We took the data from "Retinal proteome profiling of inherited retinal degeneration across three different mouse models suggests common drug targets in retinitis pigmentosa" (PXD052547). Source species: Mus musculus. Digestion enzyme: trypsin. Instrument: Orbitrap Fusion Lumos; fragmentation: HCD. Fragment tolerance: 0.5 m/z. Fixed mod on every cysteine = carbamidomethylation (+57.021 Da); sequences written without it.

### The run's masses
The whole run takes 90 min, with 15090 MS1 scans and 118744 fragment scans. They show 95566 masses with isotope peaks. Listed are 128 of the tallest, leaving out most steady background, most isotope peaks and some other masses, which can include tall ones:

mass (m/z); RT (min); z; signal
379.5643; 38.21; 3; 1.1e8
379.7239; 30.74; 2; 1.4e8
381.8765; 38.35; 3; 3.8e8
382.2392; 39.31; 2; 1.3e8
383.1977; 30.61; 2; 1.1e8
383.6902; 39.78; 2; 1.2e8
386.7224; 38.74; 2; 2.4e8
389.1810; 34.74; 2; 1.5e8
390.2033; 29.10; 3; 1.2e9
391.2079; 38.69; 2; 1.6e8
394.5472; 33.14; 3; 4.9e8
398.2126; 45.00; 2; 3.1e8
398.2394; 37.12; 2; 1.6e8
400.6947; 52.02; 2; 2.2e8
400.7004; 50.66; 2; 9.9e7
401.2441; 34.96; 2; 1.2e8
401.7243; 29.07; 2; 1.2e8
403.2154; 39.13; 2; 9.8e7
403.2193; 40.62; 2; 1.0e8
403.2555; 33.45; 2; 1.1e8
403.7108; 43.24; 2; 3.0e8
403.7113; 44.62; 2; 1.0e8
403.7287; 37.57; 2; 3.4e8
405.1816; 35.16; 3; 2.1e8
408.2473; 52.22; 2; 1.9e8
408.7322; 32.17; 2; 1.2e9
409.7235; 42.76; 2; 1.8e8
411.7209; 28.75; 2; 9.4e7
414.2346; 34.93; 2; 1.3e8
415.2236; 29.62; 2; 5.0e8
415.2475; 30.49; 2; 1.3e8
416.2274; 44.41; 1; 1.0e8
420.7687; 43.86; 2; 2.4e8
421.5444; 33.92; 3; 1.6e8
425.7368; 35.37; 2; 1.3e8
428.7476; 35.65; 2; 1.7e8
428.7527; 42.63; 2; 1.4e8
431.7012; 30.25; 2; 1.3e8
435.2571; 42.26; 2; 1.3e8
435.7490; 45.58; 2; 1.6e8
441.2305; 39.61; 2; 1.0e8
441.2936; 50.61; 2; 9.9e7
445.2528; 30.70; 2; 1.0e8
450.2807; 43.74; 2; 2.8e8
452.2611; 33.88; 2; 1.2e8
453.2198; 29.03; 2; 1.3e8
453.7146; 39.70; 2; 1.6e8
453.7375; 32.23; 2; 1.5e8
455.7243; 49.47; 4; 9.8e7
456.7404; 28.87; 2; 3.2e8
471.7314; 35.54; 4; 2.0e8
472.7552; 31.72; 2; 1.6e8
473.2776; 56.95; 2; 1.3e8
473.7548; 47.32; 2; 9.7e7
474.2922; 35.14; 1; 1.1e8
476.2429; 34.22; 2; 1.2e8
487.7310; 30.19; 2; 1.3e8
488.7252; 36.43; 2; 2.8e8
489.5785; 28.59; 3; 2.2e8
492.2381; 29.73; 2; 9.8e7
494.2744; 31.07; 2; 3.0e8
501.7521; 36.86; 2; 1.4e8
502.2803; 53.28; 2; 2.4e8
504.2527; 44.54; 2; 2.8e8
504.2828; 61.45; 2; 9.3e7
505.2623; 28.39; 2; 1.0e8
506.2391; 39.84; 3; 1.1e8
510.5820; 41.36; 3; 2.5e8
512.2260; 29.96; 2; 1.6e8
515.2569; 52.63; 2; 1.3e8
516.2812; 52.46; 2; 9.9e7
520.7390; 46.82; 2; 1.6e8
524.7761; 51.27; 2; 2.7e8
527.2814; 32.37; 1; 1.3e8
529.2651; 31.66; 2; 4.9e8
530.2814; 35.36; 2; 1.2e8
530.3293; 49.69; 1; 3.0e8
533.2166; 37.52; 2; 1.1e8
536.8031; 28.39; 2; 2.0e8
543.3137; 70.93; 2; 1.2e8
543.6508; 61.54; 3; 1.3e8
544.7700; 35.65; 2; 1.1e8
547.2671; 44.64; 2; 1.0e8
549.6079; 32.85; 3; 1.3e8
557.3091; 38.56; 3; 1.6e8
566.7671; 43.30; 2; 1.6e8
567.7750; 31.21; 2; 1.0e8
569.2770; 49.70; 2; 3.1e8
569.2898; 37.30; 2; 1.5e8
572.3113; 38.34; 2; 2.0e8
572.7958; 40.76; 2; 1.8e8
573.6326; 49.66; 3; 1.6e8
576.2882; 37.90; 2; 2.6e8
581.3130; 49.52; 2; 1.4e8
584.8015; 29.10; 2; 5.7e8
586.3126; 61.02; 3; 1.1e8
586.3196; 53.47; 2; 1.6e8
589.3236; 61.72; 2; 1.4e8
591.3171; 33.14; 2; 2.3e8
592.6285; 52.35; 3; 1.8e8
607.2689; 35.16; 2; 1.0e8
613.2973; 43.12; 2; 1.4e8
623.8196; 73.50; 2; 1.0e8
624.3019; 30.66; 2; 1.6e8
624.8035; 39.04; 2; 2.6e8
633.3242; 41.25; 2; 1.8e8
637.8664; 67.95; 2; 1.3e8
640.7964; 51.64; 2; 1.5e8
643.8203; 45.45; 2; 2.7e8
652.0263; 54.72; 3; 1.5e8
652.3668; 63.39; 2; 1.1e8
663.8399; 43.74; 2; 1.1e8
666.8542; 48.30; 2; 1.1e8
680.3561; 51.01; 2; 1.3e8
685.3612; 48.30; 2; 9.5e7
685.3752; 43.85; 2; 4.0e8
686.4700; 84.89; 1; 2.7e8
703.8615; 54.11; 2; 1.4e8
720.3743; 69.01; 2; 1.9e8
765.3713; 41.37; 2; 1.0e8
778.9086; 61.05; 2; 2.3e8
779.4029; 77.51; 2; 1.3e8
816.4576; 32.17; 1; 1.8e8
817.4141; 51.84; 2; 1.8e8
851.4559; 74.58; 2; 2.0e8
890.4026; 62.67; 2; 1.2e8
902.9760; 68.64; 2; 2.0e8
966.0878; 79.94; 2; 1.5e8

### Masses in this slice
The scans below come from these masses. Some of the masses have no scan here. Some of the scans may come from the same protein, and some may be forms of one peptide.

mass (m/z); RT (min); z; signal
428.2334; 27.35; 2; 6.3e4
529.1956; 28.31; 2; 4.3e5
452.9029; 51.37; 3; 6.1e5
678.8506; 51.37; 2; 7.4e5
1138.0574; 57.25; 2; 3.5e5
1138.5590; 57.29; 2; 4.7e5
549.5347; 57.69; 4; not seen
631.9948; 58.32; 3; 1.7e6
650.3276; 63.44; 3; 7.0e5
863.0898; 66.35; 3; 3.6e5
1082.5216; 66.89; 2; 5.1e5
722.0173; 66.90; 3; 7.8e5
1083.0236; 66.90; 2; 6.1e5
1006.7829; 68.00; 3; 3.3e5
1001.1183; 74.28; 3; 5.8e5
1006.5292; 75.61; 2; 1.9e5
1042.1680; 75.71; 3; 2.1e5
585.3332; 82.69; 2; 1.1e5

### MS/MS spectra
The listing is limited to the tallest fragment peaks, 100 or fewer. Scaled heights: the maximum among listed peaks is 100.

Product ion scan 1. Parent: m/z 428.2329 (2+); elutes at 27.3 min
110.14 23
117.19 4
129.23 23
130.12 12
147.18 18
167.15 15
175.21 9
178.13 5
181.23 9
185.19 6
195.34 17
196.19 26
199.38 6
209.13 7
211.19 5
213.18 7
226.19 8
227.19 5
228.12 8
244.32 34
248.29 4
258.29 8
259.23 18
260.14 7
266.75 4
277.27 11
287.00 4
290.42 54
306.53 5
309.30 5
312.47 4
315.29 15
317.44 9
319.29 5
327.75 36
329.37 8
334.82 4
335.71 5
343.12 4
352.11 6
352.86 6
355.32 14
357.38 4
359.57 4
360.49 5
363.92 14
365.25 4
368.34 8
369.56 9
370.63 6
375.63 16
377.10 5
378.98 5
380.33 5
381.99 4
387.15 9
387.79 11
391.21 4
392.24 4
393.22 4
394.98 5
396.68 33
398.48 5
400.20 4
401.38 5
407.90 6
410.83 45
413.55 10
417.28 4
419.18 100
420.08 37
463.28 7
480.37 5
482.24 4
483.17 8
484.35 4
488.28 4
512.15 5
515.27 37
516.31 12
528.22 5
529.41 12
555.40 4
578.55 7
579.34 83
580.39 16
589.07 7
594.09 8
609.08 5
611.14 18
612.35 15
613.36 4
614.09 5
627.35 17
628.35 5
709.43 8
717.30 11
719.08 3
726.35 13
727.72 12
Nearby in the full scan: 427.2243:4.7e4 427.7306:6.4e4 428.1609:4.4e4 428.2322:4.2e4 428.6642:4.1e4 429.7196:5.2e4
Peak assignments: 147.18 (y1 +K) | 244.32 (y2 +P) | 727.72 (y6) | 129.23 (y1-H2O) | 209.13 (b2-NH3) | 419.18 (parent-H2O++)
Proposed peptide: QPEKEPK (confidence 55%) / KDVHMPK via the M+1 peak (confidence 5%) / another sequence or form (confidence 40%)
Another sequence also explains some of the peaks.
Source protein: Ubiquitin carboxyl-terminal hydrolase (Usp27x, C4IXT3), if the peptide is right

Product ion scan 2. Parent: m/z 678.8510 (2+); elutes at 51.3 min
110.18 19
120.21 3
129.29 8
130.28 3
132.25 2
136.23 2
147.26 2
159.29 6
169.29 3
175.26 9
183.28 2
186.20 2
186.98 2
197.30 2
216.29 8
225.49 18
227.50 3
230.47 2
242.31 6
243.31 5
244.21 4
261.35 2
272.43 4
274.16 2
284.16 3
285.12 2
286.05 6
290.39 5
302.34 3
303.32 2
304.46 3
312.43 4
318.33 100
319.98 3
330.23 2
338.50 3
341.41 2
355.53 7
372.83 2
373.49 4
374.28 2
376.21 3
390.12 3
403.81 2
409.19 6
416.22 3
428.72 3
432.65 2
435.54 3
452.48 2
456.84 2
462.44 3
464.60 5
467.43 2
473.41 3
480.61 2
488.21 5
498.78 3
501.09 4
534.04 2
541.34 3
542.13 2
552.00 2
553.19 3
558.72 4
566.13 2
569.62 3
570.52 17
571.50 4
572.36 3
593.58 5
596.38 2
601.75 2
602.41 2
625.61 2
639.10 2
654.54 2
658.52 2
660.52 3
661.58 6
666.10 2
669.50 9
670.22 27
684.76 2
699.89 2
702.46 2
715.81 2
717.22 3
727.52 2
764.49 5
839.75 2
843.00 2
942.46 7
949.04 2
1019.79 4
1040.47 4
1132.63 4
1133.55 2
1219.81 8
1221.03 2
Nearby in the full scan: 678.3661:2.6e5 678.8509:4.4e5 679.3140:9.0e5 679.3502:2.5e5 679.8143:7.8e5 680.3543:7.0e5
Peak assignments: 175.26 (y1 +R) | 304.46 (y2 +E) | 435.54 (y3 +M) | 764.49 (y6 +SLE) | 1019.79 (y9 +AAI) | 1132.63 (y10 +L) | 1219.81 (y11 +S) | 225.49 (b2 +HS) | 338.50 (b3 +L) | 593.58 (b6 +AAI) | 660.52 (y5-NH3) | 462.44 (b5-H2O) | 197.30 (a2) | 670.22 (parent-H2O++) | 1133.55 (y10 M+1)
Proposed peptide: HSLAAISLEMER (confidence 99%)
Source protein: Rootletin (Crocc, Q8CJ40)

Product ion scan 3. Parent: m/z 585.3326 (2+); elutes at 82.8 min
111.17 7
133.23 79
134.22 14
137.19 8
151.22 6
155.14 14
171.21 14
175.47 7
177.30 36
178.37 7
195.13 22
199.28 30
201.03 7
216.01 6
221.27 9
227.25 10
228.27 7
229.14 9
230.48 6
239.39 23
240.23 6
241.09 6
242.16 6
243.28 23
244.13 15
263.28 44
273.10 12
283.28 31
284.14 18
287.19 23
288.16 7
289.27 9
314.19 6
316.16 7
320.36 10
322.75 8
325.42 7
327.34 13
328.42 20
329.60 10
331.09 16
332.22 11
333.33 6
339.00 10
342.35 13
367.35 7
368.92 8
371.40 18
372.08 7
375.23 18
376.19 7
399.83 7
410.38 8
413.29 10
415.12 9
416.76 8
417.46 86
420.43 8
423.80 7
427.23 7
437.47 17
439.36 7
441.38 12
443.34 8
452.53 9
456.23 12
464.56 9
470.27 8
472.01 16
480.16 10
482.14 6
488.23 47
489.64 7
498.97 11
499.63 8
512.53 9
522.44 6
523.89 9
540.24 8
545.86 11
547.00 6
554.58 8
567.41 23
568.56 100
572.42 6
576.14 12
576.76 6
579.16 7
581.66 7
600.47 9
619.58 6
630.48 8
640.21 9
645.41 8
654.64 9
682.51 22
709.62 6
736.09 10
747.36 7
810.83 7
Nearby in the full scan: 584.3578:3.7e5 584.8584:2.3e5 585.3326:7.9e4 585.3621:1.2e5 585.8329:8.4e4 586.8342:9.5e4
Peak assignments: 263.28 (y2 +PF) | 320.36 (y3 +G) | 417.46 (y4 +P) | 488.23 (y5 +A) | 199.28 (b2 +VV) | 328.42 (b3 +E) | 441.38 (b4 +L) | 512.53 (b5 +A) | 682.51 (b7 +GL) | 470.27 (y5-H2O) | 171.21 (a2)
Proposed peptide: VVELAGLAPGPF (confidence 99%)
Source protein: Alpha-methylacyl-CoA racemase (Amacr, O09174)

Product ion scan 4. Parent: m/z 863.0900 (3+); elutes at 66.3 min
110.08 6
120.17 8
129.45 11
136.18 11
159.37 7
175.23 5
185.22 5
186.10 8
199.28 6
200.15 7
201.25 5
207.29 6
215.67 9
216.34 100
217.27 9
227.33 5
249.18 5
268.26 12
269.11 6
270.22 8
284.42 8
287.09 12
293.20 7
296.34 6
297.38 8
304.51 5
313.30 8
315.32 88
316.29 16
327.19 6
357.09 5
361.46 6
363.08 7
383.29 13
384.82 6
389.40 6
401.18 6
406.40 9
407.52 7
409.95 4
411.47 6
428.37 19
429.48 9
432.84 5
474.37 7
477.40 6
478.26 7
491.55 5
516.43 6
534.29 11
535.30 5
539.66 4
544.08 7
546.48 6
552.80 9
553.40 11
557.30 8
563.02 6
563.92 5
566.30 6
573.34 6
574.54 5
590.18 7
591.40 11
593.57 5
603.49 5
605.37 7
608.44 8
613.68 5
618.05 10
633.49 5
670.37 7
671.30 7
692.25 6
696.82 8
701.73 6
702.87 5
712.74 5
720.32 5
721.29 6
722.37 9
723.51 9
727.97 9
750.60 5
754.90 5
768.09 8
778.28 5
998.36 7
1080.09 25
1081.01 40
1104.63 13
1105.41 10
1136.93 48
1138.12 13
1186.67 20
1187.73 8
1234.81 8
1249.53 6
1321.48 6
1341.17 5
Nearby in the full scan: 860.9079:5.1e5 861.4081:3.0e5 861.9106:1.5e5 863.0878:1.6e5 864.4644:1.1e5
Peak assignments: 284.42 (y2 +HK) | 534.29 (y4 +HL) | 1104.63 (y9) | 552.80 (y9++) | 1080.09 (y18++) | 1136.93 (y19++ +L) | 216.34 (b2 +TN) | 315.32 (b3 +V) | 428.37 (b4 +L) | 591.40 (b5 +Y) | 720.32 (b6 +E) | 573.34 (b5-H2O) | 110.08 (H immonium) | 136.18 (Y immonium) | 535.30 (y4 M+1)
Proposed peptide: TNVLYELAQYASEPSEQEHLHK via the M+1 peak (confidence 75%) / TNVLYELAQYASEPSEQ(+0.98)EHLHK (confidence 10%) / another sequence or form (confidence 15%)
The 1 Da shift has two readings: isotope or deamidation.
Source protein: NADPH--cytochrome P450 reductase (Por, P37040)

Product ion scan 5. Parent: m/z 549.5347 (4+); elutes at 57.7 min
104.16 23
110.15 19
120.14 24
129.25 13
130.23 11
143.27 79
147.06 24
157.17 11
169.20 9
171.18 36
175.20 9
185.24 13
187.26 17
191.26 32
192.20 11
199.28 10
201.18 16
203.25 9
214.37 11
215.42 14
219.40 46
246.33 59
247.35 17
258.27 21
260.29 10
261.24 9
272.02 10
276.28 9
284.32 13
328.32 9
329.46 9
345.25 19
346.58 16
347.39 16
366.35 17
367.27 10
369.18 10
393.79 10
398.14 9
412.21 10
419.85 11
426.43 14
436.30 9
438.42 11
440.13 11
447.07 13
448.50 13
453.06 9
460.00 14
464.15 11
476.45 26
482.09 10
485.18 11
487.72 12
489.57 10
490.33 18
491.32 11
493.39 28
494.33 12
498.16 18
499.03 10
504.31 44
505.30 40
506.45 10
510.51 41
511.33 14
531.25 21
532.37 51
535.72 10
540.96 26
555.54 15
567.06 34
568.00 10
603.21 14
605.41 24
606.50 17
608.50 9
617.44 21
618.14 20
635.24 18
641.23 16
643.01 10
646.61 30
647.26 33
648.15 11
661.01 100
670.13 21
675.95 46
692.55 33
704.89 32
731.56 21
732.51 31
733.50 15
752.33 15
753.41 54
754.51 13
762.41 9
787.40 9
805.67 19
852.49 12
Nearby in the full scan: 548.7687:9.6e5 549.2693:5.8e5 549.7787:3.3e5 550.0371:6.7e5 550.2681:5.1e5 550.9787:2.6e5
Peak assignments: 147.06 (y1 +K) | 284.32 (y2 +H) | 555.54 (y5 +SAL) | 692.55 (y6 +H) | 510.51 (y9++ +TLI) | 567.06 (y10++ +L) | 617.44 (y11++ +T) | 661.01 (y12++ +S) | 704.89 (y13++ +S) | 675.95 (y19+++) | 171.18 (b2 +GL) | 258.27 (b3 +S) | 426.43 (b5 +PA) | 532.37 (b11++) | 143.27 (a2) | 805.67 (y7 or y15++) | 110.15 (H immonium)
Proposed peptide: GLSPACSDSSTLTLIHSALHK (confidence 99%)
Source protein: Rootletin (Crocc, Q8CJ40)

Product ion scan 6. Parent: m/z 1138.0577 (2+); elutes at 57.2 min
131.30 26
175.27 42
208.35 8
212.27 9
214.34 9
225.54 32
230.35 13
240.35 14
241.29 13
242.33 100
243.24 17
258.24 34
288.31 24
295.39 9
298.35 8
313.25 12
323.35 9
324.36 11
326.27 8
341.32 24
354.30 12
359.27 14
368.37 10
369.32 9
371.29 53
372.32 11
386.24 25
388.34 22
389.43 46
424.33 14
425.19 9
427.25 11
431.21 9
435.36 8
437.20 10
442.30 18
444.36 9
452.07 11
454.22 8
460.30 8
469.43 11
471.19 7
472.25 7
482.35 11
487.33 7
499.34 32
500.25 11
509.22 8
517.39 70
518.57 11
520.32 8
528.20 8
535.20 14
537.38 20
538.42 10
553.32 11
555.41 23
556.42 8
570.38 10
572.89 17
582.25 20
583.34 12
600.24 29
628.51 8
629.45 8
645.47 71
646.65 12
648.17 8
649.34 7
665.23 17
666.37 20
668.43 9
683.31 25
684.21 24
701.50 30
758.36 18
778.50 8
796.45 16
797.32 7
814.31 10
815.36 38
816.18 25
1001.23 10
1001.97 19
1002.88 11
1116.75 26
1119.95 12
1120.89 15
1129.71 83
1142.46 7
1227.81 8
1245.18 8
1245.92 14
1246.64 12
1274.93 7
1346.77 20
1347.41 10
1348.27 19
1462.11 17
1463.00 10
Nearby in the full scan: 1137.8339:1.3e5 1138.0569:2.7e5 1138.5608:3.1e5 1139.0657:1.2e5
Peak assignments: 175.27 (y1 +R) | 288.31 (y2 +L) | 389.43 (y3 +T) | 517.39 (y4 +Q) | 645.47 (y5 +Q) | 1116.75 (y10) | 1346.77 (y12 +TE) | 242.33 (b2 +LQ) | 371.29 (b3 +E) | 499.34 (b4 +Q) | 701.50 (b6 +TT) | 628.51 (y5-NH3) | 1227.81 (y11-H2O) | 354.30 (b3-NH3) | 482.35 (b4-NH3) | 796.45 (b7-H2O) | 214.34 (a2) | 1246.64 (a11) | 500.25 (b4 M+1) | 518.57 (y4 M+1) | 646.65 (y5 M+1) | 797.32 (b7-H2O M+1)
Proposed peptide: LQEQTTLDTEDGEGLQQTLR (confidence 99%)
Source protein: Rootletin (Crocc, Q8CJ40)

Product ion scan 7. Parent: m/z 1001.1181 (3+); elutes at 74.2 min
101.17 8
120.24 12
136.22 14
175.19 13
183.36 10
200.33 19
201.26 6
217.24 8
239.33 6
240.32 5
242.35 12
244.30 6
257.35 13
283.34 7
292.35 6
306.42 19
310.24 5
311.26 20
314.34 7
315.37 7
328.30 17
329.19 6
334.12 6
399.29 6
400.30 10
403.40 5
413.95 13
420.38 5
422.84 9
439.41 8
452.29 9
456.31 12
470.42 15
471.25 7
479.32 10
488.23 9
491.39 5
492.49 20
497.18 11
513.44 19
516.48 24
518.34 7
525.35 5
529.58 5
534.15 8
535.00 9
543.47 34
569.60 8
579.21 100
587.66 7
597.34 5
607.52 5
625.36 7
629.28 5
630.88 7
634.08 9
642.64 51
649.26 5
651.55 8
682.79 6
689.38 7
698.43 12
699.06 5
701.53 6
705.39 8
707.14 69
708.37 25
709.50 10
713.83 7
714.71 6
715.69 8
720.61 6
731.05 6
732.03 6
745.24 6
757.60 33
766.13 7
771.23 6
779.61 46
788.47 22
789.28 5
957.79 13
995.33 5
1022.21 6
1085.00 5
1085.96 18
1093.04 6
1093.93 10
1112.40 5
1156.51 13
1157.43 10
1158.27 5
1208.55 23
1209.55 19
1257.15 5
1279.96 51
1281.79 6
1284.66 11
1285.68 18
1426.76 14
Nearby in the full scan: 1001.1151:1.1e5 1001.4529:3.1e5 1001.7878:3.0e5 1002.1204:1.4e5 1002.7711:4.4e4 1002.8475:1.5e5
Peak assignments: 175.19 (y1 +R) | 306.42 (y2 +M) | 492.49 (y3 +W) | 779.61 (y6 +AES) | 1208.55 (y10) | 1279.96 (y11 +A) | 1426.76 (y12 +F) | 400.30 (b3 +RQD) | 513.44 (b4 +L) | 642.64 (b5 +E) | 757.60 (b6 +D) | 422.84 (b7++ +S) | 957.79 (b8 +L) | 479.32 (b8++) | 1085.96 (b9 +Q) | 543.47 (b9++) | 1284.66 (b11 +AQ) | 707.14 (b12++ +Q) | 788.47 (b13++ +Y) | 1112.40 (b19++) | 257.35 (a2 or b4++) | 579.21 (b10++ or y4) | 120.24 (F immonium) | 136.22 (Y immonium) | 1209.55 (y10 M+1)
Proposed peptide: RQDLEDSLQAQQYFADANEAESWMR (confidence 99%)
Source protein: Spectrin alpha chain, non-erythrocytic 1 (Sptan1, P16546)

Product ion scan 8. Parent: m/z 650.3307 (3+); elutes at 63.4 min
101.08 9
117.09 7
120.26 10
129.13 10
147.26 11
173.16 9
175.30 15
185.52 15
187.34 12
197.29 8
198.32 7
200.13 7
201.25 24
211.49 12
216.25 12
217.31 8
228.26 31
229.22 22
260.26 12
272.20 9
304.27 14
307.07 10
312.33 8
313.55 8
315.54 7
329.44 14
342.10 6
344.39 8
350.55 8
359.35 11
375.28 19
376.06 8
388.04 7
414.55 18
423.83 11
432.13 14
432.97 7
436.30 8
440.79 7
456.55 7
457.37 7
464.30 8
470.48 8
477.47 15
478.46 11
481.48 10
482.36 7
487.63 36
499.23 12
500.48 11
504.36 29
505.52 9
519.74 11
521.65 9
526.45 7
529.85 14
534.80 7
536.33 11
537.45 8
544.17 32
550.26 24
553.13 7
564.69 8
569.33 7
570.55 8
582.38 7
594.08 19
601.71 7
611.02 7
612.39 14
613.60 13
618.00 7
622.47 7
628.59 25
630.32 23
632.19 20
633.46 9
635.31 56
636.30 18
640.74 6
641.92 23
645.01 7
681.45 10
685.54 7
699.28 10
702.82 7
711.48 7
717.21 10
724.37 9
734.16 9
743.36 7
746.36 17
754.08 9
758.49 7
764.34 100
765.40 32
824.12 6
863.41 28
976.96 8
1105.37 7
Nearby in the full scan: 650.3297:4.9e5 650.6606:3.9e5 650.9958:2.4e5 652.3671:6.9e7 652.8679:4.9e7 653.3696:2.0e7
Peak assignments: 175.30 (y1 +R) | 304.27 (y2 +E) | 375.28 (y3 +A) | 504.36 (y4 +E) | 635.31 (y5 +M) | 764.34 (y6 +E) | 863.41 (y7 +V) | 553.13 (y9++ +QL) | 228.26 (b2 +VQ) | 329.44 (b3 +T) | 630.32 (b6 +STL) | 487.63 (b9++ +SQQ) | 544.17 (b10++ +L) | 746.36 (y6-H2O) | 312.33 (b3-NH3) | 499.23 (b5-H2O) | 612.39 (b6-H2O) | 200.13 (a2) | 717.21 (y12++ or b7) | 505.52 (y4 M+1) | 636.30 (y5 M+1) | 765.40 (y6 M+1)
Proposed peptide: VQTSTLSQQLVEMEAER (confidence 99%)
Source protein: Rootletin (Crocc, Q8CJ40)

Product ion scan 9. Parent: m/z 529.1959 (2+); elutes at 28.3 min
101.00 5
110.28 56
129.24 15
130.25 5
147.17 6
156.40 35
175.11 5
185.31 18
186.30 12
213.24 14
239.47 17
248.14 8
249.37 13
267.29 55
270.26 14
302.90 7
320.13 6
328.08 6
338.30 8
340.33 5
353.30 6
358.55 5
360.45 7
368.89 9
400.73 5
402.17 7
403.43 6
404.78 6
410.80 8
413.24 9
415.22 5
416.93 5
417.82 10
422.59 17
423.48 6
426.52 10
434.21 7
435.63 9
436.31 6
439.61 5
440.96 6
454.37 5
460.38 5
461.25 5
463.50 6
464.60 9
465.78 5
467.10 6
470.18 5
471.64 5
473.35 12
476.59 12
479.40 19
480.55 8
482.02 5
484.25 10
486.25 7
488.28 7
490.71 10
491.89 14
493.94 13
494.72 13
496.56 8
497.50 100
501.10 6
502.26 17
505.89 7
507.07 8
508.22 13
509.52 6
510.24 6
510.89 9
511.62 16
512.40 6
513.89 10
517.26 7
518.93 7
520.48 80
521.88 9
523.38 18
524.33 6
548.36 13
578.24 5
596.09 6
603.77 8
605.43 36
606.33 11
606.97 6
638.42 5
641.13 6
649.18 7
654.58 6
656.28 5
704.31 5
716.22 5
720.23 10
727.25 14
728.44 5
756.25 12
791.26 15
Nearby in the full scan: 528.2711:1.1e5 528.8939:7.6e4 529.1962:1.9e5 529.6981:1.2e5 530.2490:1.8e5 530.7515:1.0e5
Peak assignments: 156.40 (y1 +H) | 213.24 (y2 +G) | 270.26 (y3 +G) | 548.36 (y5 +MM(+15.99)) | 720.23 (y7 +GD) | 267.29 (b2 +HE) | 338.30 (b3 +A) | 510.24 (b5 +GD) | 520.48 (parent-H2O++)
Proposed peptide: HEAGDMM(+15.99)GGH (confidence 75%) / HEAGDM(+15.99)MGGH (confidence 20%)
Too few site-determining ions to place the modification firmly.
Source protein: Cathepsin B (Ctsb, P10605)

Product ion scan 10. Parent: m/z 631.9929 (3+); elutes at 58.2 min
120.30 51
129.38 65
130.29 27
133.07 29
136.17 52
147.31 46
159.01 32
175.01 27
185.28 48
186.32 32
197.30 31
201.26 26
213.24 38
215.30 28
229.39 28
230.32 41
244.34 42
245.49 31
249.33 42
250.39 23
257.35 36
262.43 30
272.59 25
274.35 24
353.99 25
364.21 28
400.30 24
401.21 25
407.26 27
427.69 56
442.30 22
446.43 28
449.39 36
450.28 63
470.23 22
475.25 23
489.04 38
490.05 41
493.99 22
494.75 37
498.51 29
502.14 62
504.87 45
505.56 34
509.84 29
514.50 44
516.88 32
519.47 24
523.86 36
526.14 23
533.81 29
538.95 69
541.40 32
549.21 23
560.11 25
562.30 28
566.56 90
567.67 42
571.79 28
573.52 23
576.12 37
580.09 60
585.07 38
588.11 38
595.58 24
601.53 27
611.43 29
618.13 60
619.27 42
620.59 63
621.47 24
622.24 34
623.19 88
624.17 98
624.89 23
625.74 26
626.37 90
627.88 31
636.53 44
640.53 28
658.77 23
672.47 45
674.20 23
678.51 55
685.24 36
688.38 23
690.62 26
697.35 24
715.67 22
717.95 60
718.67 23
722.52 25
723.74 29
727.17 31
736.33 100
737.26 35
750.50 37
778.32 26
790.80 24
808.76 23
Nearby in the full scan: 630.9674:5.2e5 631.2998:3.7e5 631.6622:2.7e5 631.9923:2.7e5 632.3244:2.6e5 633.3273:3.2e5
Peak assignments: 147.31 (y1 +K) | 407.26 (y3 +M(+15.99)I) | 498.51 (y8++) | 549.21 (y9++ +T) | 257.35 (b3 +AGK) | 566.56 (b6 +PVI) | 229.39 (a3) | 567.67 (b6 M+1)
Proposed peptide: AGKPVICATQMLESM(+15.99)IK via the M+1 peak (confidence 85%) / another sequence or form (confidence 15%)
Source protein: Pyruvate kinase PKM (Pkm, P52480)

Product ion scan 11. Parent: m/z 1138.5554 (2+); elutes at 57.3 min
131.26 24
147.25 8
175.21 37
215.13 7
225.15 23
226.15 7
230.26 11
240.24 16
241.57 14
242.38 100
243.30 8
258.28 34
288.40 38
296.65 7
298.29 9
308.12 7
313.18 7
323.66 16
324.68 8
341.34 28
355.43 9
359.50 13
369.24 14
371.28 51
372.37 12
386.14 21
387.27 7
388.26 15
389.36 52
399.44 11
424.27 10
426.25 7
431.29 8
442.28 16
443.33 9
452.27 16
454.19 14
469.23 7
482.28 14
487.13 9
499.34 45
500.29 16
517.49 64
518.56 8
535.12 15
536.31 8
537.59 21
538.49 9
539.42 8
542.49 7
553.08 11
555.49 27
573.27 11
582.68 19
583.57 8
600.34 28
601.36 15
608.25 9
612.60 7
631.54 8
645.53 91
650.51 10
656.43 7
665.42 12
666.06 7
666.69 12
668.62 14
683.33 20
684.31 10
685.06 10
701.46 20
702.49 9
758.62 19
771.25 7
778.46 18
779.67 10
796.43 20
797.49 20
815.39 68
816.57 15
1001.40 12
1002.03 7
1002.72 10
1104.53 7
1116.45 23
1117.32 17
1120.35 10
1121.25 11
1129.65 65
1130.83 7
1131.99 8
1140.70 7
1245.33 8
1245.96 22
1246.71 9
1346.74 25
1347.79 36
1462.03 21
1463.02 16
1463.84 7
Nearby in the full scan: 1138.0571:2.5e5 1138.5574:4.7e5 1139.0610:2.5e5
Peak assignments: 175.21 (y1 +R) | 288.40 (y2 +L) | 389.36 (y3 +T) | 517.49 (y4 +Q) | 645.53 (y5 +Q) | 758.62 (y6 +L) | 815.39 (y7 +G) | 1001.40 (y9 +GE) | 1245.96 (y11 +ED) | 1346.74 (y12 +T) | 1462.03 (y13 +D) | 242.38 (b2 +LQ) | 371.28 (b3 +E) | 499.34 (b4 +Q) | 600.34 (b5 +T) | 701.46 (b6 +T) | 225.15 (b2-NH3) | 482.28 (b4-NH3) | 683.33 (b6-H2O) | 796.43 (b7-H2O) | 1002.72 (a9) | 797.49 (b7-NH3 or y7-H2O) | 372.37 (b3 M+1) | 500.29 (b4 M+1) | 518.56 (y4 M+1) | 702.49 (b6 M+1) | 816.57 (y7 M+1) | 1463.02 (y13 M+1)
Proposed peptide: LQEQTTLDTEDGEGLQQTLR via the M+1 peak (confidence 90%)
Source protein: Rootletin (Crocc, Q8CJ40)

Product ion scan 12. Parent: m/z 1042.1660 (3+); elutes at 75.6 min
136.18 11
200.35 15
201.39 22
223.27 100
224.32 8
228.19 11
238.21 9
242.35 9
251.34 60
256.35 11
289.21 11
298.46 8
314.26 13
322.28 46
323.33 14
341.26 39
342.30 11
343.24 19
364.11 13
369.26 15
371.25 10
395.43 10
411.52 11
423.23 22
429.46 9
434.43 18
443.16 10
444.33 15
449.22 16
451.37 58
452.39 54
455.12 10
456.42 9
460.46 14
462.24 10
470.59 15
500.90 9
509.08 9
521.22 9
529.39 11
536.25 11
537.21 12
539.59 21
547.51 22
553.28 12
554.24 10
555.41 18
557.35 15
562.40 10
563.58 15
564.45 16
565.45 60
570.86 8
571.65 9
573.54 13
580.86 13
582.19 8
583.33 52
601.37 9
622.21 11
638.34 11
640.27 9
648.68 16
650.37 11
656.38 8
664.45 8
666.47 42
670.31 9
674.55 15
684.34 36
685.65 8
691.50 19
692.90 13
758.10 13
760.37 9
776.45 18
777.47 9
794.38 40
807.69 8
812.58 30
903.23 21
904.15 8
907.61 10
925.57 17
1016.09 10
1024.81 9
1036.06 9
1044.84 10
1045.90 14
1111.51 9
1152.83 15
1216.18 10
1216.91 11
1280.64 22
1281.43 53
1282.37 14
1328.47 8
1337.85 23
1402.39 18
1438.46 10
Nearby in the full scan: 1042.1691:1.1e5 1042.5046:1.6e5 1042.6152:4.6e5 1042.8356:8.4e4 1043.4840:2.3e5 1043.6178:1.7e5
Peak assignments: 289.21 (y3 +AAK) | 449.22 (y4 +C) | 562.40 (y5 +L) | 691.50 (y6 +E) | 509.08 (y9++ +LPD) | 1216.18 (y22++) | 251.34 (b2 +SY) | 322.28 (b3 +A) | 451.37 (b4 +E) | 564.45 (b5 +I) | 1111.51 (b20++) | 223.27 (a2) | 136.18 (Y immonium)
Proposed peptide: SYAEIEQTITLDHSEGFSVLPDELCAAK via the M+1 peak (confidence 80%) / SYAEIEQ(+0.98)TITLDHSEGFSVLPDELCAAK (confidence 5%) / another sequence or form (confidence 15%)
The 1 Da shift has two readings: isotope or deamidation.
Source protein: Ankyrin-2 (Ank2, Q8C8R3)

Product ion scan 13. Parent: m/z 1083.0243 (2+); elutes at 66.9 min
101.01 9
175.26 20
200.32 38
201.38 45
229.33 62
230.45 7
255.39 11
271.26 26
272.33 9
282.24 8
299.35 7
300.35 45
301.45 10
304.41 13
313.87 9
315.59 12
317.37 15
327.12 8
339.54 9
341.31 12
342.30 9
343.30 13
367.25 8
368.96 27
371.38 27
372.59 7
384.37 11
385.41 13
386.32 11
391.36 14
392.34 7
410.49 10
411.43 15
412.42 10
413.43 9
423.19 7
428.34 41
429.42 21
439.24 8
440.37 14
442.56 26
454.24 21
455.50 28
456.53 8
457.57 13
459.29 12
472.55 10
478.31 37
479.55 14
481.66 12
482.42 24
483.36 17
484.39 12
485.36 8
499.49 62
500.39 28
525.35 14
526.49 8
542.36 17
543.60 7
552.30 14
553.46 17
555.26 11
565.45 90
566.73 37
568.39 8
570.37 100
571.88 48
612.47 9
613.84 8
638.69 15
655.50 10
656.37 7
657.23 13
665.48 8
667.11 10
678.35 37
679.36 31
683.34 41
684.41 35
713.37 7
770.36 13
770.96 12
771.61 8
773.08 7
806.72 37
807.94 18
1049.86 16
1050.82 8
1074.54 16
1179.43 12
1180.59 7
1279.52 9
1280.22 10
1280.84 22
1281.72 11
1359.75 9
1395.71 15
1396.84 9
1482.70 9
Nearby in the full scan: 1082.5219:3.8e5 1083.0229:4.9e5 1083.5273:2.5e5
Peak assignments: 175.26 (y1 +R) | 304.41 (y2 +E) | 391.36 (y3 +S) | 478.31 (y4 +S) | 565.45 (y5 +S) | 678.35 (y6 +L) | 806.72 (y7 +Q) | 1049.86 (y10 +SGV) | 229.33 (b2 +DL) | 300.35 (b3 +A) | 428.34 (b4 +Q) | 499.49 (b5 +A) | 570.37 (b6 +A) | 683.34 (b7 +L) | 770.36 (b8 +S) | 282.24 (b3-H2O) | 410.49 (b4-H2O) | 411.43 (b4-NH3) | 482.42 (b5-NH3) | 552.30 (b6-H2O) | 553.46 (b6-NH3) | 665.48 (b7-H2O) | 201.38 (a2) | 542.36 (a6) | 655.50 (a7) | 500.39 (b5 M+1) | 1050.82 (y10 M+1)
Proposed peptide: DLAQAALSDTESGVQLSSSER via the M+1 peak (confidence 85%) / another sequence or form (confidence 15%)
Source protein: Rootletin (Crocc, Q8CJ40)

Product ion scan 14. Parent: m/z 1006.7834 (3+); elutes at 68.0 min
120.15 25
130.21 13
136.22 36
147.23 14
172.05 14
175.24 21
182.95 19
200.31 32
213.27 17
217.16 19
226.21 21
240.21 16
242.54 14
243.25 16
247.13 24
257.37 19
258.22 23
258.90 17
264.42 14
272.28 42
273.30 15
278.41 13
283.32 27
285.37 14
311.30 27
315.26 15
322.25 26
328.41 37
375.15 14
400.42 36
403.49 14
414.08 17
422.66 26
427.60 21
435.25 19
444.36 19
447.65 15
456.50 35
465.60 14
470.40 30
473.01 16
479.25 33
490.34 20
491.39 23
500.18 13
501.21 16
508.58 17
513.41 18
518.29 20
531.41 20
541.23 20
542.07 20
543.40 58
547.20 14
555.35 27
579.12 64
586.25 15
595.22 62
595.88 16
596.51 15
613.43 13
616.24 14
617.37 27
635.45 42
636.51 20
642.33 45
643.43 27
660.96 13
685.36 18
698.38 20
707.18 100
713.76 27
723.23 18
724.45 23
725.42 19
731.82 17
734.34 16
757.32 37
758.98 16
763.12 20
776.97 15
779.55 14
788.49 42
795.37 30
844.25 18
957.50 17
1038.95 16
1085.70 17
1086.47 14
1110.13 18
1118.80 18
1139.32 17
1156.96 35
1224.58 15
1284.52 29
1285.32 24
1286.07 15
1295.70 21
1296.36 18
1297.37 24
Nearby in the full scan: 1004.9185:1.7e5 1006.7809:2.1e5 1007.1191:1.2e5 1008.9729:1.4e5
Peak assignments: 175.24 (y1 +R) | 322.25 (y2 +M(+15.99)) | 595.22 (y4 +SW) | 724.45 (y5 +E) | 795.37 (y6 +A) | 1224.58 (y10) | 1295.70 (y11 +A) | 285.37 (b2 +RQ) | 400.42 (b3 +D) | 513.41 (b4 +L) | 642.33 (b5 +E) | 757.32 (b6 +D) | 844.25 (b7 +S) | 422.66 (b7++) | 957.50 (b8 +L) | 479.25 (b8++) | 1085.70 (b9 +Q) | 543.40 (b9++) | 579.12 (b10++ +A) | 1284.52 (b11 +Q) | 707.18 (b12++ +Q) | 788.49 (b13++ +Y) | 257.37 (b4++ or a2) | 120.15 (F immonium) | 136.22 (Y immonium) | 1285.32 (b11 M+1)
Proposed peptide: RQDLEDSLQAQQYFADANEAESWM(+15.99)R via the M+1 peak (confidence 80%) / another sequence or form (confidence 20%)
Source protein: Spectrin alpha chain, non-erythrocytic 1 (Sptan1, P16546), if the peptide is right

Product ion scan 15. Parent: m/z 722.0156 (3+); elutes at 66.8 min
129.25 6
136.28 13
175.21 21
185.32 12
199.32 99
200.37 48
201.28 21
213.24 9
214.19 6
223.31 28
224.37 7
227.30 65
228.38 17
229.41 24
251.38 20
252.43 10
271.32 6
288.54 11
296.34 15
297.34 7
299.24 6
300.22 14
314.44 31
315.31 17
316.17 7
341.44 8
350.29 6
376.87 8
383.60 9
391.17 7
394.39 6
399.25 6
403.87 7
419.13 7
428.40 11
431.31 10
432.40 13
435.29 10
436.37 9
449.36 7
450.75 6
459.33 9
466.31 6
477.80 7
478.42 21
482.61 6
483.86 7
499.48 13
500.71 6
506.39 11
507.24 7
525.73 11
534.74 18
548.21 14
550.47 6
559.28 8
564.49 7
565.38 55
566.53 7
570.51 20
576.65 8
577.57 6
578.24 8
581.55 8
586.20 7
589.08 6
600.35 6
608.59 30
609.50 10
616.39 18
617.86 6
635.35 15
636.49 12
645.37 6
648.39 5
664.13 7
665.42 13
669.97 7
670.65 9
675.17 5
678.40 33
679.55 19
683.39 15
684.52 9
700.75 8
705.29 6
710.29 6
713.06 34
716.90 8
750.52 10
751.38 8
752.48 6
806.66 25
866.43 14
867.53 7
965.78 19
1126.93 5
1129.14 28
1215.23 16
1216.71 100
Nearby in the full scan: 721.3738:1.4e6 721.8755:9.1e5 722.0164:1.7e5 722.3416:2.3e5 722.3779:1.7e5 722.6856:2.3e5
Peak assignments: 175.21 (y1 +R) | 478.42 (y4 +SSE) | 565.38 (y5 +S) | 678.40 (y6 +L) | 806.66 (y7 +Q) | 403.87 (y7++) | 525.73 (y10++ +SGV) | 229.41 (b2 +DL) | 300.22 (b3 +A) | 428.40 (b4 +Q) | 499.48 (b5 +A) | 570.51 (b6 +A) | 683.39 (b7 +L) | 566.53 (y5 M+1) | 679.55 (y6 M+1)
Proposed peptide: DLAQAALSDTESGVQLSSSER (confidence 99%)
Source protein: Rootletin (Crocc, Q8CJ40)

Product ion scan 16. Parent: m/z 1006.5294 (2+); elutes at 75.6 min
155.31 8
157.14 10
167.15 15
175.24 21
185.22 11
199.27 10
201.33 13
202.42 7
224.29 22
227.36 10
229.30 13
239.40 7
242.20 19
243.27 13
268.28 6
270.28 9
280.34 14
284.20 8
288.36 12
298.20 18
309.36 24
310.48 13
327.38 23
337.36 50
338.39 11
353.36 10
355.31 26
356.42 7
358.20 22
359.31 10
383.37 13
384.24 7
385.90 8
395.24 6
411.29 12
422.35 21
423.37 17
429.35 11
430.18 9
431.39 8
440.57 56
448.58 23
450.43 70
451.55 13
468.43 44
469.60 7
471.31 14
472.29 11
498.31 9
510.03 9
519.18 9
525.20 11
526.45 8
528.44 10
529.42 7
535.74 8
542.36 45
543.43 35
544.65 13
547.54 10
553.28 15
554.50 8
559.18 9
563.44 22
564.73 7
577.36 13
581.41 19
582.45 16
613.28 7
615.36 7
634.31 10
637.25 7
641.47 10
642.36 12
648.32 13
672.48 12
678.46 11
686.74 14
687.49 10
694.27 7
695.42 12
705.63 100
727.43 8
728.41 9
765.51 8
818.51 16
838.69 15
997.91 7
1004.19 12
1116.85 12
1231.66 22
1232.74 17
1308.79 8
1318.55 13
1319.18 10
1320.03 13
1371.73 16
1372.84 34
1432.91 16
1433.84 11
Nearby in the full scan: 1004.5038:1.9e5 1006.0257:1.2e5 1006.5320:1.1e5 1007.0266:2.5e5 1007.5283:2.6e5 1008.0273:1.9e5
Peak assignments: 175.24 (y1 +R) | 288.36 (y2 +I) | 498.31 (y4 +PI) | 838.69 (y7 +PN(+0.98)Q) | 1371.73 (y12) | 229.30 (b2 +DL) | 358.20 (b3 +E) | 471.31 (b4 +L) | 542.36 (b5 +A) | 641.47 (b6 +V) | 157.14 (y1-H2O) | 270.28 (y2-H2O) | 383.37 (y3-H2O) | 613.28 (a6)
Proposed peptide: DLELAVPGTYDPN(+0.98)QPIIR (confidence 40%) / DLELAVPGTYDPNQ(+0.98)PIIR (confidence 25%) / another sequence or form (confidence 35%)
Too few site-determining ions to place the modification firmly.
Source protein: Serine/threonine-protein kinase mTOR (Mtor, Q9JLN9), if the peptide is right

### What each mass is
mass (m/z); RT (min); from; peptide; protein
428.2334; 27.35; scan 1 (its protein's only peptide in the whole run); QPEKEPK (uncertain); Usp27x, if the peptide is right (rests on one peptide)
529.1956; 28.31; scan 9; HEAGDMM(+15.99)GGH (site uncertain); Ctsb
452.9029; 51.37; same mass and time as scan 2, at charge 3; HSLAAISLEMER; Crocc
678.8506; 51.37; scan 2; HSLAAISLEMER; Crocc
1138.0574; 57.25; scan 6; LQEQTTLDTEDGEGLQQTLR; Crocc
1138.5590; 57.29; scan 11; LQEQTTLDTEDGEGLQQTLR via the M+1 peak; Crocc
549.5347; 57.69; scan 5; GLSPACSDSSTLTLIHSALHK; Crocc
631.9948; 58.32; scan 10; AGKPVICATQMLESM(+15.99)IK via the M+1 peak; Pkm
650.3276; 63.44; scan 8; VQTSTLSQQLVEMEAER; Crocc
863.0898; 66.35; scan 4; TNVLYELAQYASEPSEQEHLHK via the M+1 peak (uncertain); Por
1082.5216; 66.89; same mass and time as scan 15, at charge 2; DLAQAALSDTESGVQLSSSER; Crocc
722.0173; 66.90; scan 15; DLAQAALSDTESGVQLSSSER; Crocc
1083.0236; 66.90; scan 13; DLAQAALSDTESGVQLSSSER via the M+1 peak; Crocc
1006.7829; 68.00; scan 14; RQDLEDSLQAQQYFADANEAESWM(+15.99)R via the M+1 peak (uncertain); Sptan1, if the peptide is right
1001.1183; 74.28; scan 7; RQDLEDSLQAQQYFADANEAESWMR; Sptan1
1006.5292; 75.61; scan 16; DLELAVPGTYDPN(+0.98)QPIIR (only a guess); Mtor, if the peptide is right
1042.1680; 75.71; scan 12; SYAEIEQTITLDHSEGFSVLPDELCAAK via the M+1 peak (uncertain); Ank2
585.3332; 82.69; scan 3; VVELAGLAPGPF; Amacr

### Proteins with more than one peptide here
- Scans 2, 5, 6, 8, 11, 13 and 15: 5 peptides of Rootletin (Crocc, Q8CJ40). These scans cover residues 437-477, 511-531, 1084-1095 and 1523-1539 of its 2009 residues.